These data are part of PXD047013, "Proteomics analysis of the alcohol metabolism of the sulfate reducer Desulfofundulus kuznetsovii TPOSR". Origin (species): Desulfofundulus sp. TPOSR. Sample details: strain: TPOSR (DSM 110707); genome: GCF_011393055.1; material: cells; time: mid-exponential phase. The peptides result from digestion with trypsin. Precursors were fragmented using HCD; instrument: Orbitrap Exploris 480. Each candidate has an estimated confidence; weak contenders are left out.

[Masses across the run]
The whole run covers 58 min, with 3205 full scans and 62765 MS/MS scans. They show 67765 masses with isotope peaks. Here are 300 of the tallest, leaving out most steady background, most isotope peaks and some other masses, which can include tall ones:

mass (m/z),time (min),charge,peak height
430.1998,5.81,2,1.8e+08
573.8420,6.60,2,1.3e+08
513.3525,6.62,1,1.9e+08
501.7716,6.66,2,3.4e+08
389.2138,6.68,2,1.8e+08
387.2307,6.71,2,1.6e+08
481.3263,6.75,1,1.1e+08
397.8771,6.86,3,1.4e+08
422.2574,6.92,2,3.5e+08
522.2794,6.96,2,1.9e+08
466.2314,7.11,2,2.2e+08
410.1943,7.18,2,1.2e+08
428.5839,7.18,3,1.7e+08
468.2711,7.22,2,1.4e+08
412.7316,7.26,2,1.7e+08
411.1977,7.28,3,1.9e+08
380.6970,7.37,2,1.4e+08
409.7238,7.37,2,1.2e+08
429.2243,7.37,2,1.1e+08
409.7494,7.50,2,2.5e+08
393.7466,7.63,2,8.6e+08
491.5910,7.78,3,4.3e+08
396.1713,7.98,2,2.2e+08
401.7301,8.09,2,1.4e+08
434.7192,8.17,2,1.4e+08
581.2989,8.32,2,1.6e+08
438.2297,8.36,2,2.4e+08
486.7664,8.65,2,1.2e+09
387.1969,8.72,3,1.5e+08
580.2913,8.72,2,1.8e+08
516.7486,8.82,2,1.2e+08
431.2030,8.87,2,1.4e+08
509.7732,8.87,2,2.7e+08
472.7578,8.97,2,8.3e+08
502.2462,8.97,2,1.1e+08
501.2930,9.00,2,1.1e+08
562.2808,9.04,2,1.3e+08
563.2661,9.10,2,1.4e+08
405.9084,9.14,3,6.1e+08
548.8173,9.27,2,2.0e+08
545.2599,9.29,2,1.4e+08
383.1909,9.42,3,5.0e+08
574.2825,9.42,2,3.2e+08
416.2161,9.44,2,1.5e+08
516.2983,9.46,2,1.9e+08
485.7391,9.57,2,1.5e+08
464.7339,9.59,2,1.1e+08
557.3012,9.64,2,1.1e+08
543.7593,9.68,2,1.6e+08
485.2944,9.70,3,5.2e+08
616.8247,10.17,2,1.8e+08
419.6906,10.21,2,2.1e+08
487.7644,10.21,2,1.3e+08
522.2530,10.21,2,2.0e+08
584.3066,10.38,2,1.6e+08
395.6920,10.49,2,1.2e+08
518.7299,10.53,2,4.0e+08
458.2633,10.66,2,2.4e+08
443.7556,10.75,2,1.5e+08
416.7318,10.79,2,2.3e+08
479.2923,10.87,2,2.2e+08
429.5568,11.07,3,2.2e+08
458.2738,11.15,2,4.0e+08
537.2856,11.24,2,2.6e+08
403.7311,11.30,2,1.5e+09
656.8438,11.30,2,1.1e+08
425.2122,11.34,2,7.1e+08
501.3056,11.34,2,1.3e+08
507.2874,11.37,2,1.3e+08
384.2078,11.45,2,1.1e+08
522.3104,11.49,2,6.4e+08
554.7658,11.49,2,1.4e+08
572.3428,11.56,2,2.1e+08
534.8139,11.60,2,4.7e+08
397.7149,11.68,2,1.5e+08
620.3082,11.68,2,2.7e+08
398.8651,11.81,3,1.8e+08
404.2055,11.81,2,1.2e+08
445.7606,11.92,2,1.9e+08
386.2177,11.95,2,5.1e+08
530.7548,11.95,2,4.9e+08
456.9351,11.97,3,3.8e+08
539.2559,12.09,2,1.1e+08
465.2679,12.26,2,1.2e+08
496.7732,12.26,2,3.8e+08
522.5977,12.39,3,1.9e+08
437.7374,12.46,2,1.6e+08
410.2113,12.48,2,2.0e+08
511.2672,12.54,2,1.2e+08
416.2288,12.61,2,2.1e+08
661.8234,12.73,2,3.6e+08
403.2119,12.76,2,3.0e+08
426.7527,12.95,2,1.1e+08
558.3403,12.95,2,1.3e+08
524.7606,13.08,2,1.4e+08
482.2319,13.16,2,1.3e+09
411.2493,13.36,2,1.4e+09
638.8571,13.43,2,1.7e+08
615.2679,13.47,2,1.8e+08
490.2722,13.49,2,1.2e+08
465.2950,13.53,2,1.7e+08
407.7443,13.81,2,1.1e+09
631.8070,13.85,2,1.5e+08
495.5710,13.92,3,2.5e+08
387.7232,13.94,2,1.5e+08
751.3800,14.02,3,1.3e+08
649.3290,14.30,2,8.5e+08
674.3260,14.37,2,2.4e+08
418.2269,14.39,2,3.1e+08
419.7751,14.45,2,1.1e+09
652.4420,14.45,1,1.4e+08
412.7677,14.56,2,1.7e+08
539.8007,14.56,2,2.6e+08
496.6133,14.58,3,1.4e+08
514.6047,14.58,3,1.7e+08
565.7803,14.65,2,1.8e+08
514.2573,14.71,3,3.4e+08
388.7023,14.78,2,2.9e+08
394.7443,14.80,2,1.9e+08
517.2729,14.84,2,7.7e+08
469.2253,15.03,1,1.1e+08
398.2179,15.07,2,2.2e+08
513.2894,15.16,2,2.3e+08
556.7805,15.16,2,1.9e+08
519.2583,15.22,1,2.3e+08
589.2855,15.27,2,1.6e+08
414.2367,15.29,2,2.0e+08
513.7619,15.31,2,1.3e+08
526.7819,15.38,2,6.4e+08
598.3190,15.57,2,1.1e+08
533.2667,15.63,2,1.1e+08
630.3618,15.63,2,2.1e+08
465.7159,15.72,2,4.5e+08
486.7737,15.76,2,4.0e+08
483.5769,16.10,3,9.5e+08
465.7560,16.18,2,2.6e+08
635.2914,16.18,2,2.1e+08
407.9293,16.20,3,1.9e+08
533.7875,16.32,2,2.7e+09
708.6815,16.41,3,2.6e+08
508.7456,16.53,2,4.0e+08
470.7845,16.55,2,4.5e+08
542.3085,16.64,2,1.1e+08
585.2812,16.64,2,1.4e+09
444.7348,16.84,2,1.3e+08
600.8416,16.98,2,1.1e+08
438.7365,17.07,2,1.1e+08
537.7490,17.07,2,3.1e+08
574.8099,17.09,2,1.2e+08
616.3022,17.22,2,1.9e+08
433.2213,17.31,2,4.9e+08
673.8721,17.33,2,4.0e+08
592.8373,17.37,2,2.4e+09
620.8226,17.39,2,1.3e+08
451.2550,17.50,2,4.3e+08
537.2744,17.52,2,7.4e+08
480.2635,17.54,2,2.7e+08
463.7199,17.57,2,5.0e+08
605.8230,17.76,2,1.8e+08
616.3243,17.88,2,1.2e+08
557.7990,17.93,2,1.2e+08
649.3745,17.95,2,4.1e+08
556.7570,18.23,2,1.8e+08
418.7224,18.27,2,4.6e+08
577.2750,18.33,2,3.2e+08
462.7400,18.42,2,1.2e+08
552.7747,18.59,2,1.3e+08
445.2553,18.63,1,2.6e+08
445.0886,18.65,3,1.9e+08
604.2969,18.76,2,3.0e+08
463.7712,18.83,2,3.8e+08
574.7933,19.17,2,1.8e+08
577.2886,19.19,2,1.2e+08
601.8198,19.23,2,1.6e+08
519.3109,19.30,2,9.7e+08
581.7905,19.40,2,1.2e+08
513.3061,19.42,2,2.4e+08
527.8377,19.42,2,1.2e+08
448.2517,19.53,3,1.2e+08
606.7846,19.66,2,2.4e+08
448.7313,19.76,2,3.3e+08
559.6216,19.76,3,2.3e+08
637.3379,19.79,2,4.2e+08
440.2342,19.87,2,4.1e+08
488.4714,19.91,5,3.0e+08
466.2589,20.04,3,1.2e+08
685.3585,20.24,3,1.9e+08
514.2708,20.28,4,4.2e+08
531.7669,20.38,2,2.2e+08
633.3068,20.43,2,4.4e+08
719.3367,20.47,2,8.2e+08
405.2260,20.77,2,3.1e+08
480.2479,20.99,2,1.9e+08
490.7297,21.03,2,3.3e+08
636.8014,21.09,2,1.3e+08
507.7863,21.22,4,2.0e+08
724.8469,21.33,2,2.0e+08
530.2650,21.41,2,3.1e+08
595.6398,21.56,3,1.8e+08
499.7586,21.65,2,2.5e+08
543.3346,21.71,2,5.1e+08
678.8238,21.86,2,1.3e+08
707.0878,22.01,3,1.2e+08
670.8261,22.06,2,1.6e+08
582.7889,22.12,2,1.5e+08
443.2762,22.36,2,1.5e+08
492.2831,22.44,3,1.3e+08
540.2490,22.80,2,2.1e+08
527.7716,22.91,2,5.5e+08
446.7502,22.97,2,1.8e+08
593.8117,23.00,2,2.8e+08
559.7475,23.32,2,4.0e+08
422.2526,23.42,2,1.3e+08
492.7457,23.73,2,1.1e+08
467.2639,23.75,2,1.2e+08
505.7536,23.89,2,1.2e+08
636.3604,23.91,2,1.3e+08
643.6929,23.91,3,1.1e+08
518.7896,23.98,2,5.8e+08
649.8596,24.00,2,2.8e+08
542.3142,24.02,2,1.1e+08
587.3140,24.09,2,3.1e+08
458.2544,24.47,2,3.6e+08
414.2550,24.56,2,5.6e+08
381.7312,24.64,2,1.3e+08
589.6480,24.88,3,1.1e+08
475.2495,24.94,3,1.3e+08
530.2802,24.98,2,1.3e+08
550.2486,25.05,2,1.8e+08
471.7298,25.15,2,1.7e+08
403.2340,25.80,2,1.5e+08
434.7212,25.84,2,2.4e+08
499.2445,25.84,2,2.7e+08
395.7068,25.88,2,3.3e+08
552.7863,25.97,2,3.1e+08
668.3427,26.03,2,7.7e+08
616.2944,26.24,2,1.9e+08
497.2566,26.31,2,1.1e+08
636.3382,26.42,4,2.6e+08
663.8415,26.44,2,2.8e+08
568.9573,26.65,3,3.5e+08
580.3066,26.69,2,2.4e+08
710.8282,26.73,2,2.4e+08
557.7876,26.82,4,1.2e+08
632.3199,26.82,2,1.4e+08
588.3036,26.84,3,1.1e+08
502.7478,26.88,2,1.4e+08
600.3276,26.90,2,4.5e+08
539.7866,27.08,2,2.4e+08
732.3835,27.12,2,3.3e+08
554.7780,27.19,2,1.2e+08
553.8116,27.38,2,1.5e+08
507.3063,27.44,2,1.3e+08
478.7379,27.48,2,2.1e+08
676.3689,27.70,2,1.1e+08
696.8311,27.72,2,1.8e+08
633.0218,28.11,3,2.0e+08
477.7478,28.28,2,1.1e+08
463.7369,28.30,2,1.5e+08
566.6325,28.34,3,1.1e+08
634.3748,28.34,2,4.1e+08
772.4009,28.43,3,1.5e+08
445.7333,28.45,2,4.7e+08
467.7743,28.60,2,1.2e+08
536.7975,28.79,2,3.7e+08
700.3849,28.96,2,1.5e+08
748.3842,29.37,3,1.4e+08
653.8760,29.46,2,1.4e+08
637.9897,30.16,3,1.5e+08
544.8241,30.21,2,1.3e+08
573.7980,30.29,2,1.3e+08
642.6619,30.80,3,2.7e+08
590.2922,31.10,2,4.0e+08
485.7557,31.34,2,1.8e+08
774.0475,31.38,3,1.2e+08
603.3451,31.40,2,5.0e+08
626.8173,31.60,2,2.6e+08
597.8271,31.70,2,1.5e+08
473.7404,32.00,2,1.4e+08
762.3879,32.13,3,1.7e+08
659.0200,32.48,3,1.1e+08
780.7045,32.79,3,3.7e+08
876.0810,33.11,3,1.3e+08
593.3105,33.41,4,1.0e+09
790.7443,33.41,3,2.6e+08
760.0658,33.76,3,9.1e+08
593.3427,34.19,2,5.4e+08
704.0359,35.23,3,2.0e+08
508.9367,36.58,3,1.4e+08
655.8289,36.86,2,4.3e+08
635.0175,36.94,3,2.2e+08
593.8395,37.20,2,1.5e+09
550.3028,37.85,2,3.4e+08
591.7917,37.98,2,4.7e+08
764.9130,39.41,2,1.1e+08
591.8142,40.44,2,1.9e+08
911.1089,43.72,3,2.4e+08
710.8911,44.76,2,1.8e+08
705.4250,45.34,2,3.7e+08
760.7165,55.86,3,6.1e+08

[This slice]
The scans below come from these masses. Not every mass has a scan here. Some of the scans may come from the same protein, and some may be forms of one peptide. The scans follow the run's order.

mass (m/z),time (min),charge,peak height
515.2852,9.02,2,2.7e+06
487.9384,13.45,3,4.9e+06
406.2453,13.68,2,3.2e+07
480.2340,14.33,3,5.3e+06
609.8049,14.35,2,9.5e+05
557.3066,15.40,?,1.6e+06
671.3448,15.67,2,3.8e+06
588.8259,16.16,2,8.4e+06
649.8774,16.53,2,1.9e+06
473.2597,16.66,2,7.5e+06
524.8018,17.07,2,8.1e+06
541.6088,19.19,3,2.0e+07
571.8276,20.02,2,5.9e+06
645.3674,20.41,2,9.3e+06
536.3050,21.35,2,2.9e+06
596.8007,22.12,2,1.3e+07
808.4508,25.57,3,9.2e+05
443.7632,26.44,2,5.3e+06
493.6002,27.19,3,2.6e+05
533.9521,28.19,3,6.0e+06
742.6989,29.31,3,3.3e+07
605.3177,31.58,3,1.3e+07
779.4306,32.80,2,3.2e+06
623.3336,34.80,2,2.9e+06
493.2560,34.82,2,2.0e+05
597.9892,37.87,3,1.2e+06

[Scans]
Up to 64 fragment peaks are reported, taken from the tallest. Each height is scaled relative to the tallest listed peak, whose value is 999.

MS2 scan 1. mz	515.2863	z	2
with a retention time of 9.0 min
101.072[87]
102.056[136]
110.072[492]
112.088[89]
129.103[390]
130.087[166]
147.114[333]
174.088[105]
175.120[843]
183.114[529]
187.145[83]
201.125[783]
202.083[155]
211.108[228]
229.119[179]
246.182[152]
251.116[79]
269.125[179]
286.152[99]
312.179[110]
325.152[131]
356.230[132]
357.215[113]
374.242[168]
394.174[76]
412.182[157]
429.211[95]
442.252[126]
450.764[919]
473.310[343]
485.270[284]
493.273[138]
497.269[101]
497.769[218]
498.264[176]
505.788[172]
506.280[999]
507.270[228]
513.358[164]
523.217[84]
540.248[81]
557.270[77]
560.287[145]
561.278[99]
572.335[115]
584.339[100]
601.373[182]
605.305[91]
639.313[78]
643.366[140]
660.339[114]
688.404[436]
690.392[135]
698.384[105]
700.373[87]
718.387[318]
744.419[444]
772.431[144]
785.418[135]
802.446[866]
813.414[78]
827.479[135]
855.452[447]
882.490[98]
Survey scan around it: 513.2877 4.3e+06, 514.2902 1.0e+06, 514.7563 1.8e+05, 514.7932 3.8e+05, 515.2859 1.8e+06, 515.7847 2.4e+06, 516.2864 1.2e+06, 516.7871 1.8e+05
Peaks accounted for: 102.06 (a1) | 110.07 (imm(H)) | 112.09 (imm(R-NH3)) | 175.12 (y1) | 269.13 (b2-NH3) | 286.15 (b2) | 312.18 (y2) | 442.25 (y7-NH3(2+)) | 450.76 (y7(2+)) | 506.28 (precursor-H2O(2+)) | 572.34 (y4) | 605.31 (b5) | 643.37 (y5) | 690.39 (a6) | 700.37 (b6-H2O) | 718.39 (b6) | 744.42 (y6) | 855.45 (b7)
Sequence: ERTAFIHR
Posterior probability: 99%

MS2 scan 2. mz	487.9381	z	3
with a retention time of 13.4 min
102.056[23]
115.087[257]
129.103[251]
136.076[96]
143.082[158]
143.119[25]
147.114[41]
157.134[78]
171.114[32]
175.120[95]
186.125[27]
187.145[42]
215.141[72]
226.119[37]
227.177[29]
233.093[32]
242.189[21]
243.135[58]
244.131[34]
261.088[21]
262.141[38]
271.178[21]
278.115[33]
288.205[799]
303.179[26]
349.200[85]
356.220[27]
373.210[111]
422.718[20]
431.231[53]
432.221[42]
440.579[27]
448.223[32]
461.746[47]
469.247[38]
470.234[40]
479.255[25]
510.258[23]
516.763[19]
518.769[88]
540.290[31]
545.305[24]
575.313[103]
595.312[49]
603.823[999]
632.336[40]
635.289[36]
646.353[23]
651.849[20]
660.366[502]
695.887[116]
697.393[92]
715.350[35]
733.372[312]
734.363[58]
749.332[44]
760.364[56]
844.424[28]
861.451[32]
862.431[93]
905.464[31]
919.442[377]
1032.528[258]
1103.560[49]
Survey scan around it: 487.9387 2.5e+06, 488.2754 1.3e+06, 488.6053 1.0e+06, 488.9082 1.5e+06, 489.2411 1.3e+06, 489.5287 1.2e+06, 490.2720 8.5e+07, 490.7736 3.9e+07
Peaks accounted for: 102.06 (imm(E)) | 115.09 (a2) | 143.08 (b2) | 143.12 (int(IG-CO)) | 171.11 (int(IG)) | 175.12 (y1) | 271.18 (y2-NH3) | 288.21 (y2) | 440.58 (y11(3+)) | 461.75 (y7(2+)) | 510.26 (y8-NH3(2+)) | 518.77 (y8(2+)) | 540.29 (y4) | 575.31 (y9(2+)) | 595.31 (y10-NH3(2+)) | 603.82 (y10(2+)) | 635.29 (int(PREHD)) | 651.85 (y11-NH3(2+)) | 660.37 (y11(2+)) | 695.89 (y12(2+)) | 905.46 (y7-NH3)
Sequence: AAIGINPREHDIR
Posterior probability: 99%

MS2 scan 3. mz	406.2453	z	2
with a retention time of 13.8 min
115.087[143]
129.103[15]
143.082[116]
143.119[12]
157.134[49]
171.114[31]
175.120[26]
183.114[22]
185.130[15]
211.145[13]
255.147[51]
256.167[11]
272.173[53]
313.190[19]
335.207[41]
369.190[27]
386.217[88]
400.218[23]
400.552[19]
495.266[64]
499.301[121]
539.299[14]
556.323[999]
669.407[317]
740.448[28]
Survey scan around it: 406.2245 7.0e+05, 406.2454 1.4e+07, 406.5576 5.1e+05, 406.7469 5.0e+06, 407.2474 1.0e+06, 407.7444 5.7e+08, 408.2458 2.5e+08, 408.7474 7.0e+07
Against scan 2, this peptide measures about 650.32 Da lighter. The peaks in common include scan 2's b2 and y1. Shifted by that mass, divided by the ion's charge: that scan's y11(2+) to 335.21 (y6(2+) here).
Peaks accounted for: 115.09 (a2) | 143.08 (b2) | 143.12 (int(IG-CO)) | 157.13 (int(AI-CO)) | 171.11 (int(IG)) | 175.12 (y1) | 185.13 (int(AI)) | 255.15 (y2-NH3) | 256.17 (b3) | 272.17 (y2) | 313.19 (b4) | 335.21 (y6(2+)) | 369.19 (y3-NH3) | 386.22 (y3) | 499.30 (y4) | 539.30 (y5-NH3) | 556.32 (y5) | 669.41 (y6) | 740.45 (y7)
Sequence: AAIGINPR
Posterior probability: 99%

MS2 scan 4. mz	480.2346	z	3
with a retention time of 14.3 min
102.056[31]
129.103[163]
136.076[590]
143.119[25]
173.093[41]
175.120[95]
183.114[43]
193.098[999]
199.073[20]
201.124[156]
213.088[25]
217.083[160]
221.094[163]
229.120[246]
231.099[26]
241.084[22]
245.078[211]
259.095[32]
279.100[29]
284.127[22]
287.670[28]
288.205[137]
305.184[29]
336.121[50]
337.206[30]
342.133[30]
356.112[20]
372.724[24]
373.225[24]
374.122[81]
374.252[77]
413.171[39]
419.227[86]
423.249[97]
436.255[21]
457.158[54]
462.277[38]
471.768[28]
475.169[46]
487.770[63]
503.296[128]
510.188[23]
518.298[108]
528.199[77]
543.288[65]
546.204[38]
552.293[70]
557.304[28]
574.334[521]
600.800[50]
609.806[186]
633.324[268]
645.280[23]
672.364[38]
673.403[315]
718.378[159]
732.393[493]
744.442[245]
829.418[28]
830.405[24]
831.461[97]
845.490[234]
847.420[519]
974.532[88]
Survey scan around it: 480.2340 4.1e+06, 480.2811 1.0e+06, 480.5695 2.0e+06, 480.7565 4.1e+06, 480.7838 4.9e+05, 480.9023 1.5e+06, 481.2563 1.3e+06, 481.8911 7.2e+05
Peaks accounted for: 102.06 (imm(E)) | 136.08 (imm(Y)) | 173.09 (int(TA)) | 175.12 (y1) | 193.10 (a2) | 213.09 (int(ET-H2O)) | 217.08 (int(DE-CO)) | 221.09 (b2) | 231.10 (int(ET)) | 241.08 (int(EE-H2O)) | 245.08 (int(DE)) | 259.10 (int(EE)) | 279.10 (int(YD)) | 287.67 (y5(2+)) | 336.12 (b3) | 337.21 (y6(2+)) | 356.11 (int(DEE-H2O)) | 372.72 (y7(2+)) | 374.12 (int(DEE)) | 374.25 (y3) | 423.25 (y8(2+)) | 475.17 (int(DEET)) | 487.77 (y9(2+)) | 503.30 (y4) | 543.29 (y10-H2O(2+)) | 552.29 (y10(2+)) | 557.30 (y5-NH3) | 574.33 (y5) | 600.80 (y11-H2O(2+)) | 609.81 (y11(2+)) | 673.40 (y6) | 744.44 (y7) | 845.49 (y8) | 974.53 (y9)
Sequence: GYDEETAVAEAKR
Posterior probability: 99%

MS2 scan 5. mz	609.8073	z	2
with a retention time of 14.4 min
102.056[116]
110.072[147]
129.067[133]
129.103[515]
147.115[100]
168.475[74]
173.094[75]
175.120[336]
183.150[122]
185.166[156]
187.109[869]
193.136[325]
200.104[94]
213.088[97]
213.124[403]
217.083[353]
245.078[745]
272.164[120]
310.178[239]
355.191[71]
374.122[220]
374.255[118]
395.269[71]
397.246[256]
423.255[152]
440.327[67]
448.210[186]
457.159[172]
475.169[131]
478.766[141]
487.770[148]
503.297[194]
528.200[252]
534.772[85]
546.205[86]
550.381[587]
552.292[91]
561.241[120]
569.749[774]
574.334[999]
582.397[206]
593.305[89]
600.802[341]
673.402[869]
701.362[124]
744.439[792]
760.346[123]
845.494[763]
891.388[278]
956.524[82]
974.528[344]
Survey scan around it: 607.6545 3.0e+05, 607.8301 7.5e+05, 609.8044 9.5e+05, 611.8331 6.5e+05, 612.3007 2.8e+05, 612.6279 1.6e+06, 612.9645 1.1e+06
Compared with scan 4, the neutral mass is about 220.08 Da lighter. The two peak together, so the shorter may have broken off the longer in the ion source. The peaks in common include scan 4's y4, y5, y6, y7, y8, y9, y9(2+) and y10(2+).
Peaks accounted for: 102.06 (imm(E)) | 173.09 (int(TA)) | 175.12 (y1) | 217.08 (a2) | 245.08 (b2) | 272.16 (int(TAV)) | 374.12 (b3) | 374.26 (y3) | 457.16 (b4-H2O) | 475.17 (b4) | 478.77 (y9-H2O(2+)) | 487.77 (y9(2+)) | 503.30 (y4) | 528.20 (b5-H2O) | 546.21 (b5) | 552.29 (y10(2+)) | 574.33 (y5) | 600.80 (precursor-H2O(2+)) | 673.40 (y6) | 744.44 (y7) | 845.49 (y8) | 956.52 (y9-H2O) | 974.53 (y9)
Sequence: DEETAVAEAKR
Posterior probability: 99%

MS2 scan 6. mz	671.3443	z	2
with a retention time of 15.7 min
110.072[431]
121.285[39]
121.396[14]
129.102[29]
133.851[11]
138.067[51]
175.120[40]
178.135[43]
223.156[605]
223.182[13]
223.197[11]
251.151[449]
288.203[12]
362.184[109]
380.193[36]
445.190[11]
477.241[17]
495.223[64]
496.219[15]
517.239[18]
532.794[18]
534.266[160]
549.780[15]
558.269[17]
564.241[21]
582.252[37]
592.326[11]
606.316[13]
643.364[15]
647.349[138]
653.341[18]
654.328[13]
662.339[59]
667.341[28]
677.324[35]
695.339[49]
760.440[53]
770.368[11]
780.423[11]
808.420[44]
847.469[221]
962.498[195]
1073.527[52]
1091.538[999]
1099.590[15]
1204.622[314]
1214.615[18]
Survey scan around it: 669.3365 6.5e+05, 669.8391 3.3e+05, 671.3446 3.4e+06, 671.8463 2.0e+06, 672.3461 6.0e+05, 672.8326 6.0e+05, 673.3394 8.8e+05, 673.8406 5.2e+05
Peaks accounted for: 110.07 (imm(H)) | 175.12 (y1) | 223.16 (a2) | 251.15 (b2) | 362.18 (b3-H2O) | 380.19 (b3) | 477.24 (y4) | 495.22 (b4) | 517.24 (y5-NH3) | 534.27 (y5) | 564.24 (b5-H2O) | 582.25 (b5) | 647.35 (y6) | 662.34 (precursor-H2O(2+)) | 667.34 (a6) | 677.32 (b6-H2O) | 695.34 (b6) | 760.44 (y7) | 808.42 (b7) | 847.47 (y8) | 962.50 (y9) | 1073.53 (y10-H2O) | 1091.54 (y10) | 1204.62 (y11)
Sequence: HIEDSLIGSNTR
Posterior probability: 99%

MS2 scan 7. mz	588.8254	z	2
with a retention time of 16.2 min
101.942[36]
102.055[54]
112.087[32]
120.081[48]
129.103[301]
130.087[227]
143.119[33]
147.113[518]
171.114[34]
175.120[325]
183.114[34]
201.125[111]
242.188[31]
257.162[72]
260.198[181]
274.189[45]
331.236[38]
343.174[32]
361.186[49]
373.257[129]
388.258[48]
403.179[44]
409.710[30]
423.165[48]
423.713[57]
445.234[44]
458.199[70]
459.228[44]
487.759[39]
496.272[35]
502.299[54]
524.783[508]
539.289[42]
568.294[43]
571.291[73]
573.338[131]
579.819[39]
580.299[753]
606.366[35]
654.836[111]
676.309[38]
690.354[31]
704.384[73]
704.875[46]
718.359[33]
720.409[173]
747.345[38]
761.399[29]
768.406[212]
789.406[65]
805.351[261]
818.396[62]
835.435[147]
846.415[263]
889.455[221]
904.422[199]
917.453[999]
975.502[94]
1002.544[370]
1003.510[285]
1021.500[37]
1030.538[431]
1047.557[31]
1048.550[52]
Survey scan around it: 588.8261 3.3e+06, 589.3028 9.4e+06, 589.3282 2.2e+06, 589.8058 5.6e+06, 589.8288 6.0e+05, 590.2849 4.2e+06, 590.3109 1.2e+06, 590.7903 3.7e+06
Peaks accounted for: 102.06 (imm(E)) | 112.09 (imm(R-NH3)) | 120.08 (imm(F)) | 129.10 (y1-H2O) | 130.09 (y1-NH3) | 143.12 (a2) | 147.11 (y1) | 171.11 (b2) | 242.19 (y2-H2O) | 260.20 (y2) | 331.24 (y3) | 388.26 (y4) | 423.71 (b8(2+)) | 459.23 (b9(2+)) | 539.29 (y10(2+)) | 571.29 (b5) | 579.82 (precursor-H2O(2+)) | 606.37 (y6) | 718.36 (b6) | 846.42 (b8) | 889.46 (a9) | 917.45 (b9) | 1002.54 (a10) | 1030.54 (b10)
Sequence: VAERDFAGAIK
Posterior probability: 99%

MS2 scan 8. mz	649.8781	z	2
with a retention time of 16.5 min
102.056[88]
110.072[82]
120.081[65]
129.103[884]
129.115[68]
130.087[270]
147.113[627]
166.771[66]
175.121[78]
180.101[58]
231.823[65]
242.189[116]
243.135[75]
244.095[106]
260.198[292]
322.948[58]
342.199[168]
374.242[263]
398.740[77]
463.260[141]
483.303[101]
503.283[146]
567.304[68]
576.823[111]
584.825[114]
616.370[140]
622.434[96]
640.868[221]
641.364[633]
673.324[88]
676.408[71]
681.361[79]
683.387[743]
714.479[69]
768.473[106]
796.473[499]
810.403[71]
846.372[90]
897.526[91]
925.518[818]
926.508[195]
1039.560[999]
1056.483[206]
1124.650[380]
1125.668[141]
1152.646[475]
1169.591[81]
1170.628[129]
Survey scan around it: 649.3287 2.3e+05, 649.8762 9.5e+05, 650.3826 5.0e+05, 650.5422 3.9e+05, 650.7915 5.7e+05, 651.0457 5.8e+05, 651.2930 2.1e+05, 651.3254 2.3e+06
Peaks accounted for: 102.06 (imm(E)) | 129.10 (y1-H2O) | 129.12 (a1) | 130.09 (y1-NH3) | 147.11 (y1) | 242.19 (y2-H2O) | 243.14 (int(EI)) | 244.10 (int(EN)) | 260.20 (y2) | 342.20 (b6(2+)) | 374.24 (y3) | 398.74 (b7(2+)) | 463.26 (b8(2+)) | 483.30 (b4) | 503.28 (y4) | 576.82 (b10(2+)) | 616.37 (y5) | 640.87 (precursor-H2O(2+)) | 641.36 (precursor-NH3(2+)) | 683.39 (b6) | 768.47 (a7) | 796.47 (b7) | 897.53 (a8) | 925.52 (b8) | 926.51 (y8-H2O) | 1039.56 (b9) | 1124.65 (y10-H2O) | 1152.65 (b10)
Sequence: RVVQAEIENLK
Posterior probability: 99%

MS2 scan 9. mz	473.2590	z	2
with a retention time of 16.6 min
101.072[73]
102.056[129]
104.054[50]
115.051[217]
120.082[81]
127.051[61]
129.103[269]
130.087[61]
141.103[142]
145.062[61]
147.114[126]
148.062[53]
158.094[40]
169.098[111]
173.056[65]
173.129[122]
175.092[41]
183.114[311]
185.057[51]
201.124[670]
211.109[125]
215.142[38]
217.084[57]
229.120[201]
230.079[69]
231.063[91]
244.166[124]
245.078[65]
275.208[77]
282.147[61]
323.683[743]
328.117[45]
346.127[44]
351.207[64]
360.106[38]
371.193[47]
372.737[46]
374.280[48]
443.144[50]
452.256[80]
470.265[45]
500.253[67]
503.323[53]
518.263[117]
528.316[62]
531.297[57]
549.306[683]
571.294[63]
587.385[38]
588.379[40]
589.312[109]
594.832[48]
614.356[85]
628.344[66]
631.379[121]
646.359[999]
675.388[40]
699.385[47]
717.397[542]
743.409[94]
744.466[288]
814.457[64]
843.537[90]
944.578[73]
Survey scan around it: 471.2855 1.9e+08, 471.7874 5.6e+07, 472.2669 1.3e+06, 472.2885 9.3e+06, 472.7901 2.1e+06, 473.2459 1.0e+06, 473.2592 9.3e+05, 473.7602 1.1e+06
Peaks accounted for: 102.06 (a1) | 120.08 (imm(F)) | 129.10 (y1-H2O) | 130.09 (y1-NH3) | 141.10 (int(AP-CO)) | 147.11 (y1) | 169.10 (int(AP)) | 201.12 (a2) | 211.11 (b2-H2O) | 229.12 (b2) | 282.15 (b3-H2O) | 323.68 (y6(2+)) | 351.21 (y3) | 452.26 (y4) | 500.25 (int(PPTGF)) | 531.30 (y5-H2O) | 549.31 (y5) | 628.34 (y6-H2O) | 646.36 (y6) | 699.39 (y7-H2O) | 717.40 (y7)
Sequence: EVAPPTGFK
Posterior probability: 99%

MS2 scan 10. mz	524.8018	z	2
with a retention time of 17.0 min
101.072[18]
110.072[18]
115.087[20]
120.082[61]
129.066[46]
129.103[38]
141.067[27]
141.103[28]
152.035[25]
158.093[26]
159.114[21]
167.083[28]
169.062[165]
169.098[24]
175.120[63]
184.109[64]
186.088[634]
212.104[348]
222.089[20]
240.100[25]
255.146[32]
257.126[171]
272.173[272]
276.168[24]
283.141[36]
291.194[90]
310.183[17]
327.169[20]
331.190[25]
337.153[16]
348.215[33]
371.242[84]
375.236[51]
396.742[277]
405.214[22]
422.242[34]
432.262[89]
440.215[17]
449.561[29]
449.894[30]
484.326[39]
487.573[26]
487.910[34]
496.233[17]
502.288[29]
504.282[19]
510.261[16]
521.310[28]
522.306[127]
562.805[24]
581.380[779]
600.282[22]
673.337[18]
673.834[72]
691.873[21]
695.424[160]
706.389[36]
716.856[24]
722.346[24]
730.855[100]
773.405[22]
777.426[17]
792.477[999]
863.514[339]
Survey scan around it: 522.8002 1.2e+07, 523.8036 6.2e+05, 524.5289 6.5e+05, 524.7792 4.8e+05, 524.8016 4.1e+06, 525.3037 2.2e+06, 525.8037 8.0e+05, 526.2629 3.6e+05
Peaks accounted for: 101.07 (imm(Q)) | 141.10 (int(AP-CO)) | 158.09 (a2) | 169.06 (b2-NH3) | 169.10 (int(AP)) | 175.12 (y1) | 184.11 (int(PN-CO)) | 186.09 (b2) | 212.10 (int(PN)) | 240.10 (b3-NH3) | 255.15 (y2-NH3) | 257.13 (b3) | 272.17 (y2) | 283.14 (int(APN)) | 291.19 (y5(2+)) | 337.15 (b4-NH3) | 348.22 (y6(2+)) | 371.24 (y3) | 396.74 (y7(2+)) | 422.24 (int(PNPL)) | 432.26 (y8(2+)) | 484.33 (y4) | 521.31 (int(PNPLV)) | 581.38 (y5) | 695.42 (y6) | 777.43 (b8) | 792.48 (y7) | 863.51 (y8)
Sequence: GQAPNPLVPR
Posterior probability: 99%

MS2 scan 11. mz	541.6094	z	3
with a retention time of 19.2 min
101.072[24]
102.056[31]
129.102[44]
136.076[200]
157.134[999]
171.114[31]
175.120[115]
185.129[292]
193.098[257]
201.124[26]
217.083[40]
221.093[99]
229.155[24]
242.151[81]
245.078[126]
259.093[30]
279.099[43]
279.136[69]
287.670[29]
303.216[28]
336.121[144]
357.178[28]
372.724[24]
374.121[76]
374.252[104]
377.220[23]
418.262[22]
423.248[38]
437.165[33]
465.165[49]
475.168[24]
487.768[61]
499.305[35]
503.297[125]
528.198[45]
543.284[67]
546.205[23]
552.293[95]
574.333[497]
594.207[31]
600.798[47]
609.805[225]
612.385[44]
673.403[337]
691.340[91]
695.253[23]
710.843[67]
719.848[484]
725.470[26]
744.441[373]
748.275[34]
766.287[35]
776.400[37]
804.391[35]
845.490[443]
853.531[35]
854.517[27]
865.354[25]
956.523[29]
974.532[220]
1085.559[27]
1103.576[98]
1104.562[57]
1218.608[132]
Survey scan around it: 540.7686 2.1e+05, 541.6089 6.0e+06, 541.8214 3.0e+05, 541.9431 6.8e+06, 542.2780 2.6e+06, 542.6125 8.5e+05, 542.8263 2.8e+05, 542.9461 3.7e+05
Compared with scan 4, the neutral mass is about 184.12 Da heavier. Shared peaks include that scan's y7, y7(2+), y8, y8(2+), y9, y9(2+), y10(2+) and y11(2+).
Peaks accounted for: 102.06 (imm(E)) | 136.08 (imm(Y)) | 157.13 (a2) | 171.11 (int(LG)) | 175.12 (y1) | 185.13 (b2) | 193.10 (int(GY-CO)) | 217.08 (int(DE-CO)) | 221.09 (int(GY)) | 242.15 (b3) | 245.08 (int(DE)) | 259.09 (int(EE)) | 279.10 (int(YD)) | 287.67 (y5(2+)) | 303.22 (y2) | 336.12 (int(GYD)) | 372.72 (y7(2+)) | 374.12 (int(DEE)) | 374.25 (y3) | 423.25 (y8(2+)) | 465.17 (int(GYDE)) | 475.17 (int(DEET)) | 487.77 (y9(2+)) | 503.30 (y4) | 543.28 (y10-H2O(2+)) | 552.29 (y10(2+)) | 574.33 (y5) | 600.80 (y11-H2O(2+)) | 609.81 (y11(2+)) | 673.40 (y6) | 691.34 (y12(2+)) | 710.84 (y13-H2O(2+)) | 719.85 (y13(2+)) | 744.44 (y7) | 845.49 (y8) | 956.52 (y9-H2O) | 974.53 (y9) | 1085.56 (y10-H2O) | 1103.58 (y10) | 1218.61 (y11)
Sequence: ALGYDEETAVAEAKR
Posterior probability: 99%

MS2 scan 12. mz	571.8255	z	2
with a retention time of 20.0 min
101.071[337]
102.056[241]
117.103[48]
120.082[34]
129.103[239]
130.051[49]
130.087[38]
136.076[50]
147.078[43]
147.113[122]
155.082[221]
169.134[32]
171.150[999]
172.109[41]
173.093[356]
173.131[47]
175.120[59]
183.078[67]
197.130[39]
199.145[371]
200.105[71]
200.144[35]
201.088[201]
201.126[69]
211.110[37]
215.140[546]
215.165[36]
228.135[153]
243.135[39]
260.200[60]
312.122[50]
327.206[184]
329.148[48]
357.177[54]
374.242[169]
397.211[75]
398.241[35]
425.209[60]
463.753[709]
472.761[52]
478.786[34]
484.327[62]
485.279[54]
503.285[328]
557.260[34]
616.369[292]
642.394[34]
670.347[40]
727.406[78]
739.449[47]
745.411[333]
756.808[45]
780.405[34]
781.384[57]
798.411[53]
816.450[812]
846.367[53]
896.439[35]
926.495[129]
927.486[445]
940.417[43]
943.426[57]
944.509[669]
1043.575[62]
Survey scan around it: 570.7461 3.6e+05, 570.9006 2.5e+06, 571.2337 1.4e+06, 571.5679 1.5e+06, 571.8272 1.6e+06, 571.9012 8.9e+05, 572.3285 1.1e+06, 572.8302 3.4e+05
Compared with scan 8, this peptide measures about 156.11 Da lighter. Recurring here: scan 8's y1, y2, y3, y4 and y5. Moved by the same mass: that scan's b4 to 327.21 (b3 here).
Peaks accounted for: 101.07 (imm(Q)) | 102.06 (imm(E)) | 129.10 (y1-H2O) | 130.09 (y1-NH3) | 147.11 (y1) | 171.15 (a2) | 172.11 (int(QA-CO)) | 173.09 (int(AE-CO)) | 183.08 (int(AE-H2O)) | 199.15 (b2) | 200.11 (int(QA)) | 201.09 (int(AE)) | 215.14 (int(EI-CO)) | 228.14 (int(VQ)) | 243.14 (int(EI)) | 260.20 (y2) | 327.21 (b3) | 329.15 (int(QAE)) | 357.18 (int(IEN)) | 374.24 (y3) | 398.24 (b4) | 463.75 (y8-H2O(2+)) | 472.76 (y8(2+)) | 485.28 (y4-H2O) | 503.29 (y4) | 616.37 (y5) | 727.41 (y6-H2O) | 745.41 (y6) | 816.45 (y7) | 926.50 (y8-H2O) | 927.49 (y8-NH3) | 944.51 (y8) | 1043.58 (y9)
Sequence: VVQAEIENLK
Posterior probability: 99%

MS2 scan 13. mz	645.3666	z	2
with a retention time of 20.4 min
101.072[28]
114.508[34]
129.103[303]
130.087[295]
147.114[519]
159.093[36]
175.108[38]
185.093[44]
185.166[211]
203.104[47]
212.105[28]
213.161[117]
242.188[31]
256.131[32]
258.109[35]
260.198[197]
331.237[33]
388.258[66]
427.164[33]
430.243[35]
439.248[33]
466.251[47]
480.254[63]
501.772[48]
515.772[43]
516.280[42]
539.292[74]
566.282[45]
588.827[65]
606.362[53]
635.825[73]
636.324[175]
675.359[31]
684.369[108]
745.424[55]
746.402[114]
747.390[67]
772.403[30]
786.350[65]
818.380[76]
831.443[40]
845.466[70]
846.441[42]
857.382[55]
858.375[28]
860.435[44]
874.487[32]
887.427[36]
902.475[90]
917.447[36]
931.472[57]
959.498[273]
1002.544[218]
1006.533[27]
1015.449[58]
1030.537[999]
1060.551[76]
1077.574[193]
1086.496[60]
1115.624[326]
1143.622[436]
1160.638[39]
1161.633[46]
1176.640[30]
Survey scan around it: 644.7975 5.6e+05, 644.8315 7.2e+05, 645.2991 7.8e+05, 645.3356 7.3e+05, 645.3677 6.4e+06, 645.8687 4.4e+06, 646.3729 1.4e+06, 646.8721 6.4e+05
Against scan 7, this peptide measures about 113.08 Da heavier. Shared peaks include that scan's y1, y2, y3, y4, y6 and y10(2+). Shifted by that mass, divided by the ion's charge: scan 7's b5 to 684.37 (b6 here), b6 to 831.44 (b7 here), b8 to 959.50 (b9 here), b8(2+) to 480.25 (b9(2+) here), b9 to 1030.54 (b10 here).
Peaks accounted for: 129.10 (y1-H2O) | 130.09 (y1-NH3) | 147.11 (y1) | 185.17 (a2) | 213.16 (b2) | 242.19 (y2-H2O) | 260.20 (y2) | 331.24 (y3) | 388.26 (y4) | 430.24 (y8-H2O(2+)) | 439.25 (y8(2+)) | 480.25 (b9(2+)) | 515.77 (b10(2+)) | 539.29 (y10(2+)) | 588.83 (y11(2+)) | 606.36 (y6) | 684.37 (b6) | 831.44 (b7) | 874.49 (a8) | 902.48 (b8) | 959.50 (b9) | 1002.54 (a10) | 1006.53 (y9) | 1030.54 (b10) | 1060.55 (y10-NH3) | 1077.57 (y10) | 1115.62 (a11) | 1143.62 (b11) | 1176.64 (y11)
Sequence: LVAERDFAGAIK
Posterior probability: 99%

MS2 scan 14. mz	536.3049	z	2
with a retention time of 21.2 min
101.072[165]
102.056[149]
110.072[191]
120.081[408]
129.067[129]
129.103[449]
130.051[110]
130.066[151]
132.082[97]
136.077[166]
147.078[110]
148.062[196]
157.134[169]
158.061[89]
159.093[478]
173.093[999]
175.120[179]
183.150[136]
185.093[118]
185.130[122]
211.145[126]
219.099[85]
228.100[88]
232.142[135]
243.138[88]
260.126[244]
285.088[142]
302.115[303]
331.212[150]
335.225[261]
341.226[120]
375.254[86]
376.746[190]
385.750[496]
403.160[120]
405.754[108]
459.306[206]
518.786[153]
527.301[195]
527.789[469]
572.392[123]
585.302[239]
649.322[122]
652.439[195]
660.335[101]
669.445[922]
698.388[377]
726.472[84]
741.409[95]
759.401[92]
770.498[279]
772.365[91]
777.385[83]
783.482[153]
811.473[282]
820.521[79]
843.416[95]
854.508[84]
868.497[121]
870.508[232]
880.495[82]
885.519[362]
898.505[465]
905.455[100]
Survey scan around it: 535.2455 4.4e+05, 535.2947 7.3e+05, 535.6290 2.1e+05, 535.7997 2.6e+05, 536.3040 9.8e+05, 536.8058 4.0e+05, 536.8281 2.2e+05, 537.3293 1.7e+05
Peaks accounted for: 159.09 (imm(W)) | 175.12 (y1) | 232.14 (y2) | 302.12 (b2) | 331.21 (y3) | 335.23 (y6(2+)) | 376.75 (y7-H2O(2+)) | 385.75 (y7(2+)) | 403.16 (b3) | 459.31 (y4) | 527.30 (precursor-H2O(2+)) | 527.79 (precursor-NH3(2+)) | 572.39 (y5) | 669.45 (y6) | 770.50 (y7) | 868.50 (y8-NH3) | 885.52 (y8)
Sequence: WDTPIKVGR
Posterior probability: 99%

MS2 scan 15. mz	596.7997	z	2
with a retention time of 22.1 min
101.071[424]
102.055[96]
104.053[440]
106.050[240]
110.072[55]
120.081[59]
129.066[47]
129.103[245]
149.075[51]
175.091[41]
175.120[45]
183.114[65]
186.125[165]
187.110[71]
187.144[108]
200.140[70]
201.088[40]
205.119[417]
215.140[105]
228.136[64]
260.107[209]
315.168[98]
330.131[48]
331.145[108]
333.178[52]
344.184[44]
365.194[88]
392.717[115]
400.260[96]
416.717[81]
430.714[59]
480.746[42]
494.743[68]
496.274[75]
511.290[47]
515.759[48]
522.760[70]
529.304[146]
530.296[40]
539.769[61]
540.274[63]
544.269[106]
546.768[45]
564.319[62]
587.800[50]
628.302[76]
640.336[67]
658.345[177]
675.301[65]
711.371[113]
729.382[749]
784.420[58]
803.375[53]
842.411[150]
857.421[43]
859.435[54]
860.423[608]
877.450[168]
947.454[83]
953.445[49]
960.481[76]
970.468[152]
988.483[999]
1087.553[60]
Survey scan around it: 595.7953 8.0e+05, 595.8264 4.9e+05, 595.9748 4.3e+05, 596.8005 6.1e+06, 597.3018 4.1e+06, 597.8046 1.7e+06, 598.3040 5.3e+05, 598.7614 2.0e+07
Peaks accounted for: 101.07 (imm(Q)) | 102.06 (imm(E)) | 104.05 (imm(M)) | 106.05 (y1) | 186.13 (b2) | 187.11 (y2-H2O) | 187.14 (int(TL-CO)) | 200.14 (int(QV-CO)) | 201.09 (int(EA)) | 205.12 (y2) | 215.14 (int(TL)) | 228.14 (int(QV)) | 260.11 (int(MQ)) | 315.17 (y3-H2O) | 330.13 (int(EEA)) | 331.15 (int(AMQ)) | 333.18 (y3) | 344.18 (int(TLE)) | 365.19 (b7(2+)) | 400.26 (b4) | 430.71 (b8(2+)) | 494.74 (b9(2+)) | 511.29 (b5-H2O) | 529.30 (b5) | 587.80 (precursor-H2O(2+)) | 640.34 (b6-H2O) | 658.35 (b6) | 711.37 (b7-H2O) | 729.38 (b7) | 842.41 (b8-H2O) | 860.42 (b8) | 960.48 (a9) | 970.47 (b9-H2O) | 988.48 (b9) | 1087.55 (b10)
Sequence: GKTLEEAMQVS
Posterior probability: 99%

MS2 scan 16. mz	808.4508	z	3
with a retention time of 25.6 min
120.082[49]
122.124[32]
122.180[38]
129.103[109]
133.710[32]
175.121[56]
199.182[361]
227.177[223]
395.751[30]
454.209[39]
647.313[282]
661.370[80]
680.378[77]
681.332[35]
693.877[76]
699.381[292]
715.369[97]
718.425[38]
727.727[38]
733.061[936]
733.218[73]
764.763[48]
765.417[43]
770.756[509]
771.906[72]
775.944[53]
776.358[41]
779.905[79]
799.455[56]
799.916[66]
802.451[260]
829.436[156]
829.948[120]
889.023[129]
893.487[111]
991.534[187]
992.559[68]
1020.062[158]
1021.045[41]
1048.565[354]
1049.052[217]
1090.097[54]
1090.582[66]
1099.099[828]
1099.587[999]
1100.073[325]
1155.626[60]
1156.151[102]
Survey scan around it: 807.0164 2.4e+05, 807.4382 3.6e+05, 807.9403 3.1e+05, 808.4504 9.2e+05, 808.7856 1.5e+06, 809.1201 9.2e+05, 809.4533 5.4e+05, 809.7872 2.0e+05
Peaks accounted for: 175.12 (y1) | 199.18 (a2) | 227.18 (b2) | 647.31 (y7) | 693.88 (y13(2+)) | 699.38 (y21(3+)) | 718.43 (b14(2+)) | 733.06 (y22(3+)) | 770.76 (y23(3+)) | 776.36 (y8) | 779.91 (y15(2+)) | 802.45 (precursor-H2O(3+)) | 829.44 (y16(2+)) | 889.02 (b17(2+)) | 893.49 (y17(2+)) | 991.53 (y19(2+)) | 1020.06 (y20(2+)) | 1048.57 (y21(2+)) | 1090.10 (y22-H2O(2+)) | 1090.58 (y22-NH3(2+)) | 1099.10 (y22(2+)) | 1155.63 (y23(2+))
Sequence: ILTGGPVKVGDRIEVLEPGSSSGR
Posterior probability: 99%

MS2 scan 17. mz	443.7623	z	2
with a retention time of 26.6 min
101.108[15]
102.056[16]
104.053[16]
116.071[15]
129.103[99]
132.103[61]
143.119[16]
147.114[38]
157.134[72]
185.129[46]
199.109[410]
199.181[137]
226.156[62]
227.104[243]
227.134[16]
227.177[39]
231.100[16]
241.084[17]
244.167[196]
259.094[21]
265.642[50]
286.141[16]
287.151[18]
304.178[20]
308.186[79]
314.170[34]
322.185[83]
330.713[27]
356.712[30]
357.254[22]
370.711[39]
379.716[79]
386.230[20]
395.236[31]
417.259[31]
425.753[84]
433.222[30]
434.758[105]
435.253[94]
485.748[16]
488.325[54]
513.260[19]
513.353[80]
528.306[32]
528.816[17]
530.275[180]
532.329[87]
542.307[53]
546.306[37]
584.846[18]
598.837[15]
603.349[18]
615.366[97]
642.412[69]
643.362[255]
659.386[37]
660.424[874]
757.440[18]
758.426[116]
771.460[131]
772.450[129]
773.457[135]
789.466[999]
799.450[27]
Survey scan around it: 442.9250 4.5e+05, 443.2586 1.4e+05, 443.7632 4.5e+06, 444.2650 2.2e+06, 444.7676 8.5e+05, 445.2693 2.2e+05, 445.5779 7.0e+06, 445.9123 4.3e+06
Peaks accounted for: 101.11 (imm(K)) | 102.06 (imm(E)) | 129.10 (y1-H2O) | 147.11 (y1) | 199.11 (a2) | 226.16 (y2-H2O) | 227.10 (b2) | 244.17 (y2) | 265.64 (b4(2+)) | 304.18 (int(FR)) | 322.19 (b5(2+)) | 330.71 (y5(2+)) | 357.25 (y3) | 370.71 (b6(2+)) | 386.23 (y6-H2O(2+)) | 395.24 (y6(2+)) | 433.22 (int(EFR)) | 434.76 (precursor-H2O(2+)) | 435.25 (precursor-NH3(2+)) | 513.35 (y4) | 530.28 (b4) | 546.31 (int(EFRL)) | 615.37 (a5) | 643.36 (b5) | 660.42 (y5) | 771.46 (y6-H2O) | 789.47 (y6)
Sequence: PEFRLPK
Posterior probability: 99%

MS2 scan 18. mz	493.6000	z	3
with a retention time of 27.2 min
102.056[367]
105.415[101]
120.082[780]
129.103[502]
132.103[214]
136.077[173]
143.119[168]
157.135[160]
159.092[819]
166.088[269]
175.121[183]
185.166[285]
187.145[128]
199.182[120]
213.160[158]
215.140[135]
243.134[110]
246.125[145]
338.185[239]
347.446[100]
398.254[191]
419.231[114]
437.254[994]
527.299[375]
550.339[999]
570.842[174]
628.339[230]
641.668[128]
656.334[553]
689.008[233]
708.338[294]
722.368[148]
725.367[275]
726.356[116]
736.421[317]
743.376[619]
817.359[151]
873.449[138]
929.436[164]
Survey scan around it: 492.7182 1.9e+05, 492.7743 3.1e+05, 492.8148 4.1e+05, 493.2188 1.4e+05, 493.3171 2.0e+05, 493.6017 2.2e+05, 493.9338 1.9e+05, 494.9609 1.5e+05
Peaks accounted for: 102.06 (imm(E)) | 136.08 (imm(Y)) | 159.09 (imm(W)) | 175.12 (y1) | 185.17 (int(IV-CO)) | 213.16 (int(IV)) | 338.19 (y2) | 398.25 (b4) | 437.25 (y3) | 527.30 (b5) | 550.34 (y4) | 725.37 (b7-H2O) | 736.42 (y5) | 743.38 (b7)
Sequence: RLGAEESWIVYR
Posterior probability: 99%

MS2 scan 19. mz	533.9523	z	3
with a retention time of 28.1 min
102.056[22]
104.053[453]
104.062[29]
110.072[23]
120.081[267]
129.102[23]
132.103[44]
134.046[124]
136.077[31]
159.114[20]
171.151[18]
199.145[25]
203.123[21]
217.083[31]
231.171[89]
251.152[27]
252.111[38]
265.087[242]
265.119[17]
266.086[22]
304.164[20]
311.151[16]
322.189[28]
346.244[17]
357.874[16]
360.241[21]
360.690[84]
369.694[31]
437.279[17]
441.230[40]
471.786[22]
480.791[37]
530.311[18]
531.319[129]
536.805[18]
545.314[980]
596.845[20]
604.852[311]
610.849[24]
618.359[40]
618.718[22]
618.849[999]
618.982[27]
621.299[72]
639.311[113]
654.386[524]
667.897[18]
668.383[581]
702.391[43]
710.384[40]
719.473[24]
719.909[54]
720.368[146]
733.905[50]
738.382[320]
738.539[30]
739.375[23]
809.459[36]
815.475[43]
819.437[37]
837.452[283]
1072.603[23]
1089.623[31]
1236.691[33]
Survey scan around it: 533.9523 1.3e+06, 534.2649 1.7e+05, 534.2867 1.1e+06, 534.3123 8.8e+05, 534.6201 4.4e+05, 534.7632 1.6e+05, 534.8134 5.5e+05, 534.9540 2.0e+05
Peaks accounted for: 102.06 (imm(E)) | 104.05 (imm(M)) | 120.08 (imm(F)) | 134.05 (y1) | 217.08 (int(SE)) | 265.09 (y2) | 360.24 (b6(2+)) | 437.28 (b8(2+)) | 471.79 (b9-H2O(2+)) | 480.79 (b9(2+)) | 536.81 (b10-NH3(2+)) | 545.31 (b10(2+)) | 618.85 (b11(2+)) | 668.38 (b12(2+)) | 719.47 (b6) | 733.91 (b13(2+)) | 1072.60 (b10-NH3) | 1089.62 (b10) | 1236.69 (b11)
Sequence: RRPVPIPGSEFVMD
Posterior probability: 99%

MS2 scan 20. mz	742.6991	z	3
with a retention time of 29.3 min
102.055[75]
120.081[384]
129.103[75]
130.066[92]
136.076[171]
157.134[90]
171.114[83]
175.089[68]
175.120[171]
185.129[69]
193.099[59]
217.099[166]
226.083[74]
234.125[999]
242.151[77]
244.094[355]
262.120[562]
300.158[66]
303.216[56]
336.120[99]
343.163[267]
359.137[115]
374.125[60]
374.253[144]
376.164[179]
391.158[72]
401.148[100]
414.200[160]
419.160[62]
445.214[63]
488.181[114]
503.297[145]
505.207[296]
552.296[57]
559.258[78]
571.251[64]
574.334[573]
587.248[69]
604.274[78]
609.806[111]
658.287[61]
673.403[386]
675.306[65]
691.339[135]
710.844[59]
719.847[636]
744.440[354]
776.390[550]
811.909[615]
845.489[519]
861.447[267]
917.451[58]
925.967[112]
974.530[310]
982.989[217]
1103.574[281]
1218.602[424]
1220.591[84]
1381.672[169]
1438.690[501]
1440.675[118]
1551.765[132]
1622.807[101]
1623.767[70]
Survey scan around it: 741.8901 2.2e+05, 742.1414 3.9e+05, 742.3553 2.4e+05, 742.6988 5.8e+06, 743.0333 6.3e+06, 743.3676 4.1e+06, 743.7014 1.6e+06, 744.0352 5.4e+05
Relative to scan 11, this peptide measures about 603.27 Da heavier. Recurring here: scan 11's y8, y9, y10, y10(2+), y11, y11(2+), y12(2+) and y13(2+).
Peaks accounted for: 102.06 (imm(E)) | 120.08 (imm(F)) | 136.08 (imm(Y)) | 157.13 (int(AL-CO)) | 171.11 (int(VA)) | 175.12 (y1) | 185.13 (int(AL)) | 226.08 (int(NE-H2O)) | 234.13 (a2) | 242.15 (int(ALG)) | 244.09 (int(NE)) | 262.12 (b2) | 300.16 (int(EVA)) | 303.22 (y2) | 336.12 (int(GYD)) | 343.16 (int(NEV)) | 359.14 (b3-NH3) | 374.13 (int(DEE)) | 374.25 (y3) | 376.16 (b3) | 414.20 (int(NEVA)) | 488.18 (b4-NH3) | 503.30 (y4) | 505.21 (b4) | 552.30 (y10(2+)) | 574.33 (y5) | 587.25 (b5-NH3) | 604.27 (b5) | 609.81 (y11(2+)) | 658.29 (b6-NH3) | 673.40 (y6) | 691.34 (y12(2+)) | 710.84 (y13-H2O(2+)) | 719.85 (y13(2+)) | 744.44 (y7) | 776.39 (y14(2+)) | 811.91 (y15(2+)) | 845.49 (y8) | 861.45 (y16(2+)) | 917.45 (y17-NH3(2+)) | 925.97 (y17(2+)) | 974.53 (y9) | 982.99 (y18(2+)) | 1103.57 (y10) | 1218.60 (y11) | 1381.67 (y12) | 1438.69 (y13) | 1551.77 (y14) | 1622.81 (y15)
Sequence: NFNEVALGYDEETAVAEAKR
Posterior probability: 99%

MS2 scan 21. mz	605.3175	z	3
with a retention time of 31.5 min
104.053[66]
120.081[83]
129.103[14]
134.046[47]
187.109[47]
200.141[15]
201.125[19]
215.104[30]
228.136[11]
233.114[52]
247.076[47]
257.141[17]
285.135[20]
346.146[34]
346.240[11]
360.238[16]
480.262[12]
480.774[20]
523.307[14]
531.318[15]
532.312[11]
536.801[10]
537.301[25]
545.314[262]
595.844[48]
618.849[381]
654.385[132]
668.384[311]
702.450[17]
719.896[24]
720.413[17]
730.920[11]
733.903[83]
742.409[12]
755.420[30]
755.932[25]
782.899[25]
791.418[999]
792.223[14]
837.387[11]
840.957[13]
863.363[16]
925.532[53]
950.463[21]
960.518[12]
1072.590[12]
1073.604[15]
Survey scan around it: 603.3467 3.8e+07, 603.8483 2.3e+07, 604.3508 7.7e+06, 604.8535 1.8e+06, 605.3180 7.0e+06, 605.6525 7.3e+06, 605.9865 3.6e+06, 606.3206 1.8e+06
Relative to scan 19, the neutral mass is about 214.10 Da heavier. Recurring here: that scan's b6(2+), b10(2+), b11(2+), b12(2+), b13(2+) and y1.
Peaks accounted for: 104.05 (imm(M)) | 120.08 (imm(F)) | 134.05 (y1) | 215.10 (y2-H2O) | 233.11 (y2) | 247.08 (int(MD)) | 346.15 (int(VMD)) | 360.24 (b6(2+)) | 536.80 (b10-NH3(2+)) | 545.31 (b10(2+)) | 618.85 (b11(2+)) | 668.38 (b12(2+)) | 702.45 (b6-NH3) | 733.90 (b13(2+)) | 782.90 (b14-NH3(2+)) | 791.42 (b14(2+)) | 840.96 (b15(2+)) | 1072.59 (b10-NH3)
Sequence: RRPVPIPGSEFVMDVD
Posterior probability: 90%

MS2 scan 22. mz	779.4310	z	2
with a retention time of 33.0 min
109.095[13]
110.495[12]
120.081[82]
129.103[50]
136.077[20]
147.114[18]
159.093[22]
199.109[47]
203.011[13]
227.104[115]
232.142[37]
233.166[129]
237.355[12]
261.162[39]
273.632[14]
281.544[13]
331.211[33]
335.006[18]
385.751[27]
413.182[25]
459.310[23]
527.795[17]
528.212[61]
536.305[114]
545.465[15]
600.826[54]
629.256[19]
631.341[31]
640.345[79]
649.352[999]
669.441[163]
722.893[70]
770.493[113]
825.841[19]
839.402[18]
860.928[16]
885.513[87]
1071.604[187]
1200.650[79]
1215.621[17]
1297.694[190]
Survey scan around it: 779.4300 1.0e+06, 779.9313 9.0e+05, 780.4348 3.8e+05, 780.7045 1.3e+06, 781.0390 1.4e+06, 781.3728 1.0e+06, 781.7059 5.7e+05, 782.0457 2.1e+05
Against scan 14, this peptide measures about 486.25 Da heavier. Recurring here: that scan's y2, y3, y4, y6, y7, y7(2+) and y8.
Peaks accounted for: 120.08 (imm(F)) | 159.09 (imm(W)) | 199.11 (int(TP)) | 227.10 (int(PE)) | 232.14 (y2) | 233.17 (a2) | 261.16 (b2) | 331.21 (y3) | 385.75 (y7(2+)) | 413.18 (int(PEW)) | 459.31 (y4) | 527.80 (y9-NH3(2+)) | 528.21 (int(PEWD)) | 536.31 (y9(2+)) | 600.83 (y10(2+)) | 640.35 (y11-H2O(2+)) | 649.35 (y11(2+)) | 669.44 (y6) | 722.89 (y12(2+)) | 770.49 (y7) | 885.51 (y8) | 1071.60 (y9) | 1200.65 (y10) | 1297.69 (y11)
Sequence: LFPEWDTPIKVGR
Posterior probability: 99%

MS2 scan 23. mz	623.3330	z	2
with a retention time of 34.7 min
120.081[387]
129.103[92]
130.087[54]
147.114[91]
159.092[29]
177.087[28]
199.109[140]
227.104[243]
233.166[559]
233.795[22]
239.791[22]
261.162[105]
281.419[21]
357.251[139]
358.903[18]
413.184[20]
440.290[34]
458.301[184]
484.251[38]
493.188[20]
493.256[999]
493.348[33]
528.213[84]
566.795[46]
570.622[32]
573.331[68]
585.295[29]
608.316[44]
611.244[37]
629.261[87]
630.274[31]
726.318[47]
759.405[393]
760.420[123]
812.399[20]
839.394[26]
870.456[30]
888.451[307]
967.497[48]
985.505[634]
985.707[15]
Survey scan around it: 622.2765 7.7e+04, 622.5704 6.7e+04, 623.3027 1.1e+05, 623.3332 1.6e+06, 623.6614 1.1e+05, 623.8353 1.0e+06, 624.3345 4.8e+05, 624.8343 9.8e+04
Compared with scan 22, this peptide measures about 312.20 Da lighter. Shared peaks include scan 22's b2. Moved by the same mass: that scan's y4 to 147.11 (y1 here), y6 to 357.25 (y3 here), y7 to 458.30 (y4 here), y8 to 573.33 (y5 here), y9 to 759.41 (y6 here).
Peaks accounted for: 120.08 (imm(F)) | 129.10 (y1-H2O) | 130.09 (y1-NH3) | 147.11 (y1) | 159.09 (imm(W)) | 199.11 (int(TP)) | 227.10 (int(PE)) | 233.17 (a2) | 261.16 (b2) | 357.25 (y3) | 413.18 (int(PEW)) | 440.29 (y4-H2O) | 458.30 (y4) | 484.25 (y8-H2O(2+)) | 493.26 (y8(2+)) | 528.21 (int(PEWD)) | 566.80 (y9(2+)) | 573.33 (y5) | 629.26 (int(PEWDT)) | 726.32 (int(PEWDTP)) | 759.41 (y6) | 888.45 (y7) | 967.50 (y8-H2O) | 985.51 (y8)
Sequence: LFPEWDTPIK
Posterior probability: 99%

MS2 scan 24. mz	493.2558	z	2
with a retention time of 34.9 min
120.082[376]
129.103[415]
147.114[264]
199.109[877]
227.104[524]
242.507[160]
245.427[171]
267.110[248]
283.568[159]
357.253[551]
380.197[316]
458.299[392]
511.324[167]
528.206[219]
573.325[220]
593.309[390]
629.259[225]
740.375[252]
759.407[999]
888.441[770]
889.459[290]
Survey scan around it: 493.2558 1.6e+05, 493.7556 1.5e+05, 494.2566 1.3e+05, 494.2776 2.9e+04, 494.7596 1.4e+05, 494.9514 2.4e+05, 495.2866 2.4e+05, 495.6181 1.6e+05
Compared with scan 23, the neutral mass is about 260.15 Da lighter. The two peak together, so the shorter may have broken off the longer in the ion source. Recurring here: scan 23's y1, y3, y4, y5 and y6.
Peaks accounted for: 129.10 (y1-H2O) | 147.11 (y1) | 199.11 (a2) | 227.10 (b2) | 357.25 (y3) | 458.30 (y4) | 528.21 (b4) | 573.33 (y5) | 629.26 (b5) | 759.41 (y6)
Sequence: PEWDTPIK
Posterior probability: 99%

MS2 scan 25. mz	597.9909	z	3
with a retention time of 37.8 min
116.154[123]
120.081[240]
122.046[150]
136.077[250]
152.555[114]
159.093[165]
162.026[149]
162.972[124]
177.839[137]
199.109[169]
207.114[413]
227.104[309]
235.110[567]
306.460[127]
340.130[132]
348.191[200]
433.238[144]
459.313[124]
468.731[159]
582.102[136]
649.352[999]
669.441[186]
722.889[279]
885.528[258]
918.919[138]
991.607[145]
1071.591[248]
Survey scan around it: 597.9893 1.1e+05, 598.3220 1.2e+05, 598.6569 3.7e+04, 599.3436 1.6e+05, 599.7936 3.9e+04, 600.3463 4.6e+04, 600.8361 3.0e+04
Relative to scan 22, the neutral mass is about 234.10 Da heavier. Recurring here: that scan's y4, y6, y8, y9, y11(2+) and y12(2+).
Peaks accounted for: 120.08 (imm(F)) | 136.08 (imm(Y)) | 159.09 (imm(W)) | 199.11 (int(TP)) | 207.11 (a2) | 227.10 (int(PE)) | 235.11 (b2) | 348.19 (b3) | 459.31 (y4) | 649.35 (y11(2+)) | 669.44 (y6) | 722.89 (y12(2+)) | 885.53 (y8) | 1071.59 (y9)
Sequence: AYLFPEWDTPIKVGR
Posterior probability: 99%

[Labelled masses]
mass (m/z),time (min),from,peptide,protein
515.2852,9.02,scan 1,ERTAFIHR,glyQ
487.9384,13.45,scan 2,AAIGINPREHDIR,glyQ
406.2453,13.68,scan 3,AAIGINPR,glyQ
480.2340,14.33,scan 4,GYDEETAVAEAKR,Glutamate synthase (NADPH/NADH) small chain (A0A1M6I5E3)
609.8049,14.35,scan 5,DEETAVAEAKR,Glutamate synthase (NADPH/NADH) small chain (A0A1M6I5E3)
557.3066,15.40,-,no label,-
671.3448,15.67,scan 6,HIEDSLIGSNTR,Glucose-1-phosphate thymidylyltransferase (A0A1M6EVI1)
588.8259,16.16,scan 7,VAERDFAGAIK,Glutamate synthase (NADPH/NADH) small chain (A0A1M6I5E3)
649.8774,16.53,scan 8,RVVQAEIENLK,Glutamate synthase (NADPH/NADH) small chain (A0A1M6I5E3)
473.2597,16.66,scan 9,EVAPPTGFK,Glutamate synthase (NADPH/NADH) small chain (A0A1M6I5E3)
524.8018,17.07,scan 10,GQAPNPLVPR,Glutamate synthase (NADPH/NADH) small chain (A0A1M6I5E3)
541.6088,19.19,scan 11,ALGYDEETAVAEAKR,Glutamate synthase (NADPH/NADH) small chain (A0A1M6I5E3)
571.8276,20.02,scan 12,VVQAEIENLK,Glutamate synthase (NADPH/NADH) small chain (A0A1M6I5E3)
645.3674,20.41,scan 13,LVAERDFAGAIK,Glutamate synthase (NADPH/NADH) small chain (A0A1M6I5E3)
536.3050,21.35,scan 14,WDTPIKVGR,Glutamate synthase (NADPH/NADH) small chain (A0A1M6I5E3)
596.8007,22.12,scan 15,GKTLEEAMQVS,Nitrogen fixation protein NifU (A0A1M6IDA3)
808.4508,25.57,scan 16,ILTGGPVKVGDRIEVLEPGSSSGR,MOSC domain-containing protein (A0A1M6ACL8)
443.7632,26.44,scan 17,PEFRLPK,Glutamate synthase (NADPH/NADH) small chain (A0A1M6I5E3)
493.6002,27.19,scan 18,RLGAEESWIVYR,Glutamate synthase (NADPH/NADH) small chain (A0A1M6I5E3)
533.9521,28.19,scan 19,RRPVPIPGSEFVMD,Glutamate synthase (NADPH/NADH) small chain (A0A1M6I5E3)
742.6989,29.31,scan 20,NFNEVALGYDEETAVAEAKR,Glutamate synthase (NADPH/NADH) small chain (A0A1M6I5E3)
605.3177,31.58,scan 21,RRPVPIPGSEFVMDVD,Glutamate synthase (NADPH/NADH) small chain (A0A1M6I5E3)
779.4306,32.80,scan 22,LFPEWDTPIKVGR,Glutamate synthase (NADPH/NADH) small chain (A0A1M6I5E3)
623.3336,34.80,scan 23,LFPEWDTPIK,Glutamate synthase (NADPH/NADH) small chain (A0A1M6I5E3)
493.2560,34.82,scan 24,PEWDTPIK,Glutamate synthase (NADPH/NADH) small chain (A0A1M6I5E3)
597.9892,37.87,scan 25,AYLFPEWDTPIKVGR,Glutamate synthase (NADPH/NADH) small chain (A0A1M6I5E3)

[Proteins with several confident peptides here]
- Scans 1, 2 and 3: 3 peptides of Glycine--tRNA ligase alpha subunit (glyQ, A0A1M6A5V3, Desulfofundulus thermosubterraneus). These scans cover residues 97-109 and 256-263 of its 289 residues.
- Scans 4, 5, 7, 8, 9, 10, 11, 12, 13, 14, 17, 18, 19, 20, 21, 22, 23, 24 and 25: 19 peptides of Glutamate synthase (NADPH/NADH) small chain (SAMN02745219_02206, A0A1M6I5E3, Desulfofundulus thermosubterraneus). These scans cover residues 25-44, 69-80, 137-145, 187-204, 271-285, 305-316, 375-390 and 397-406 of its 469 residues.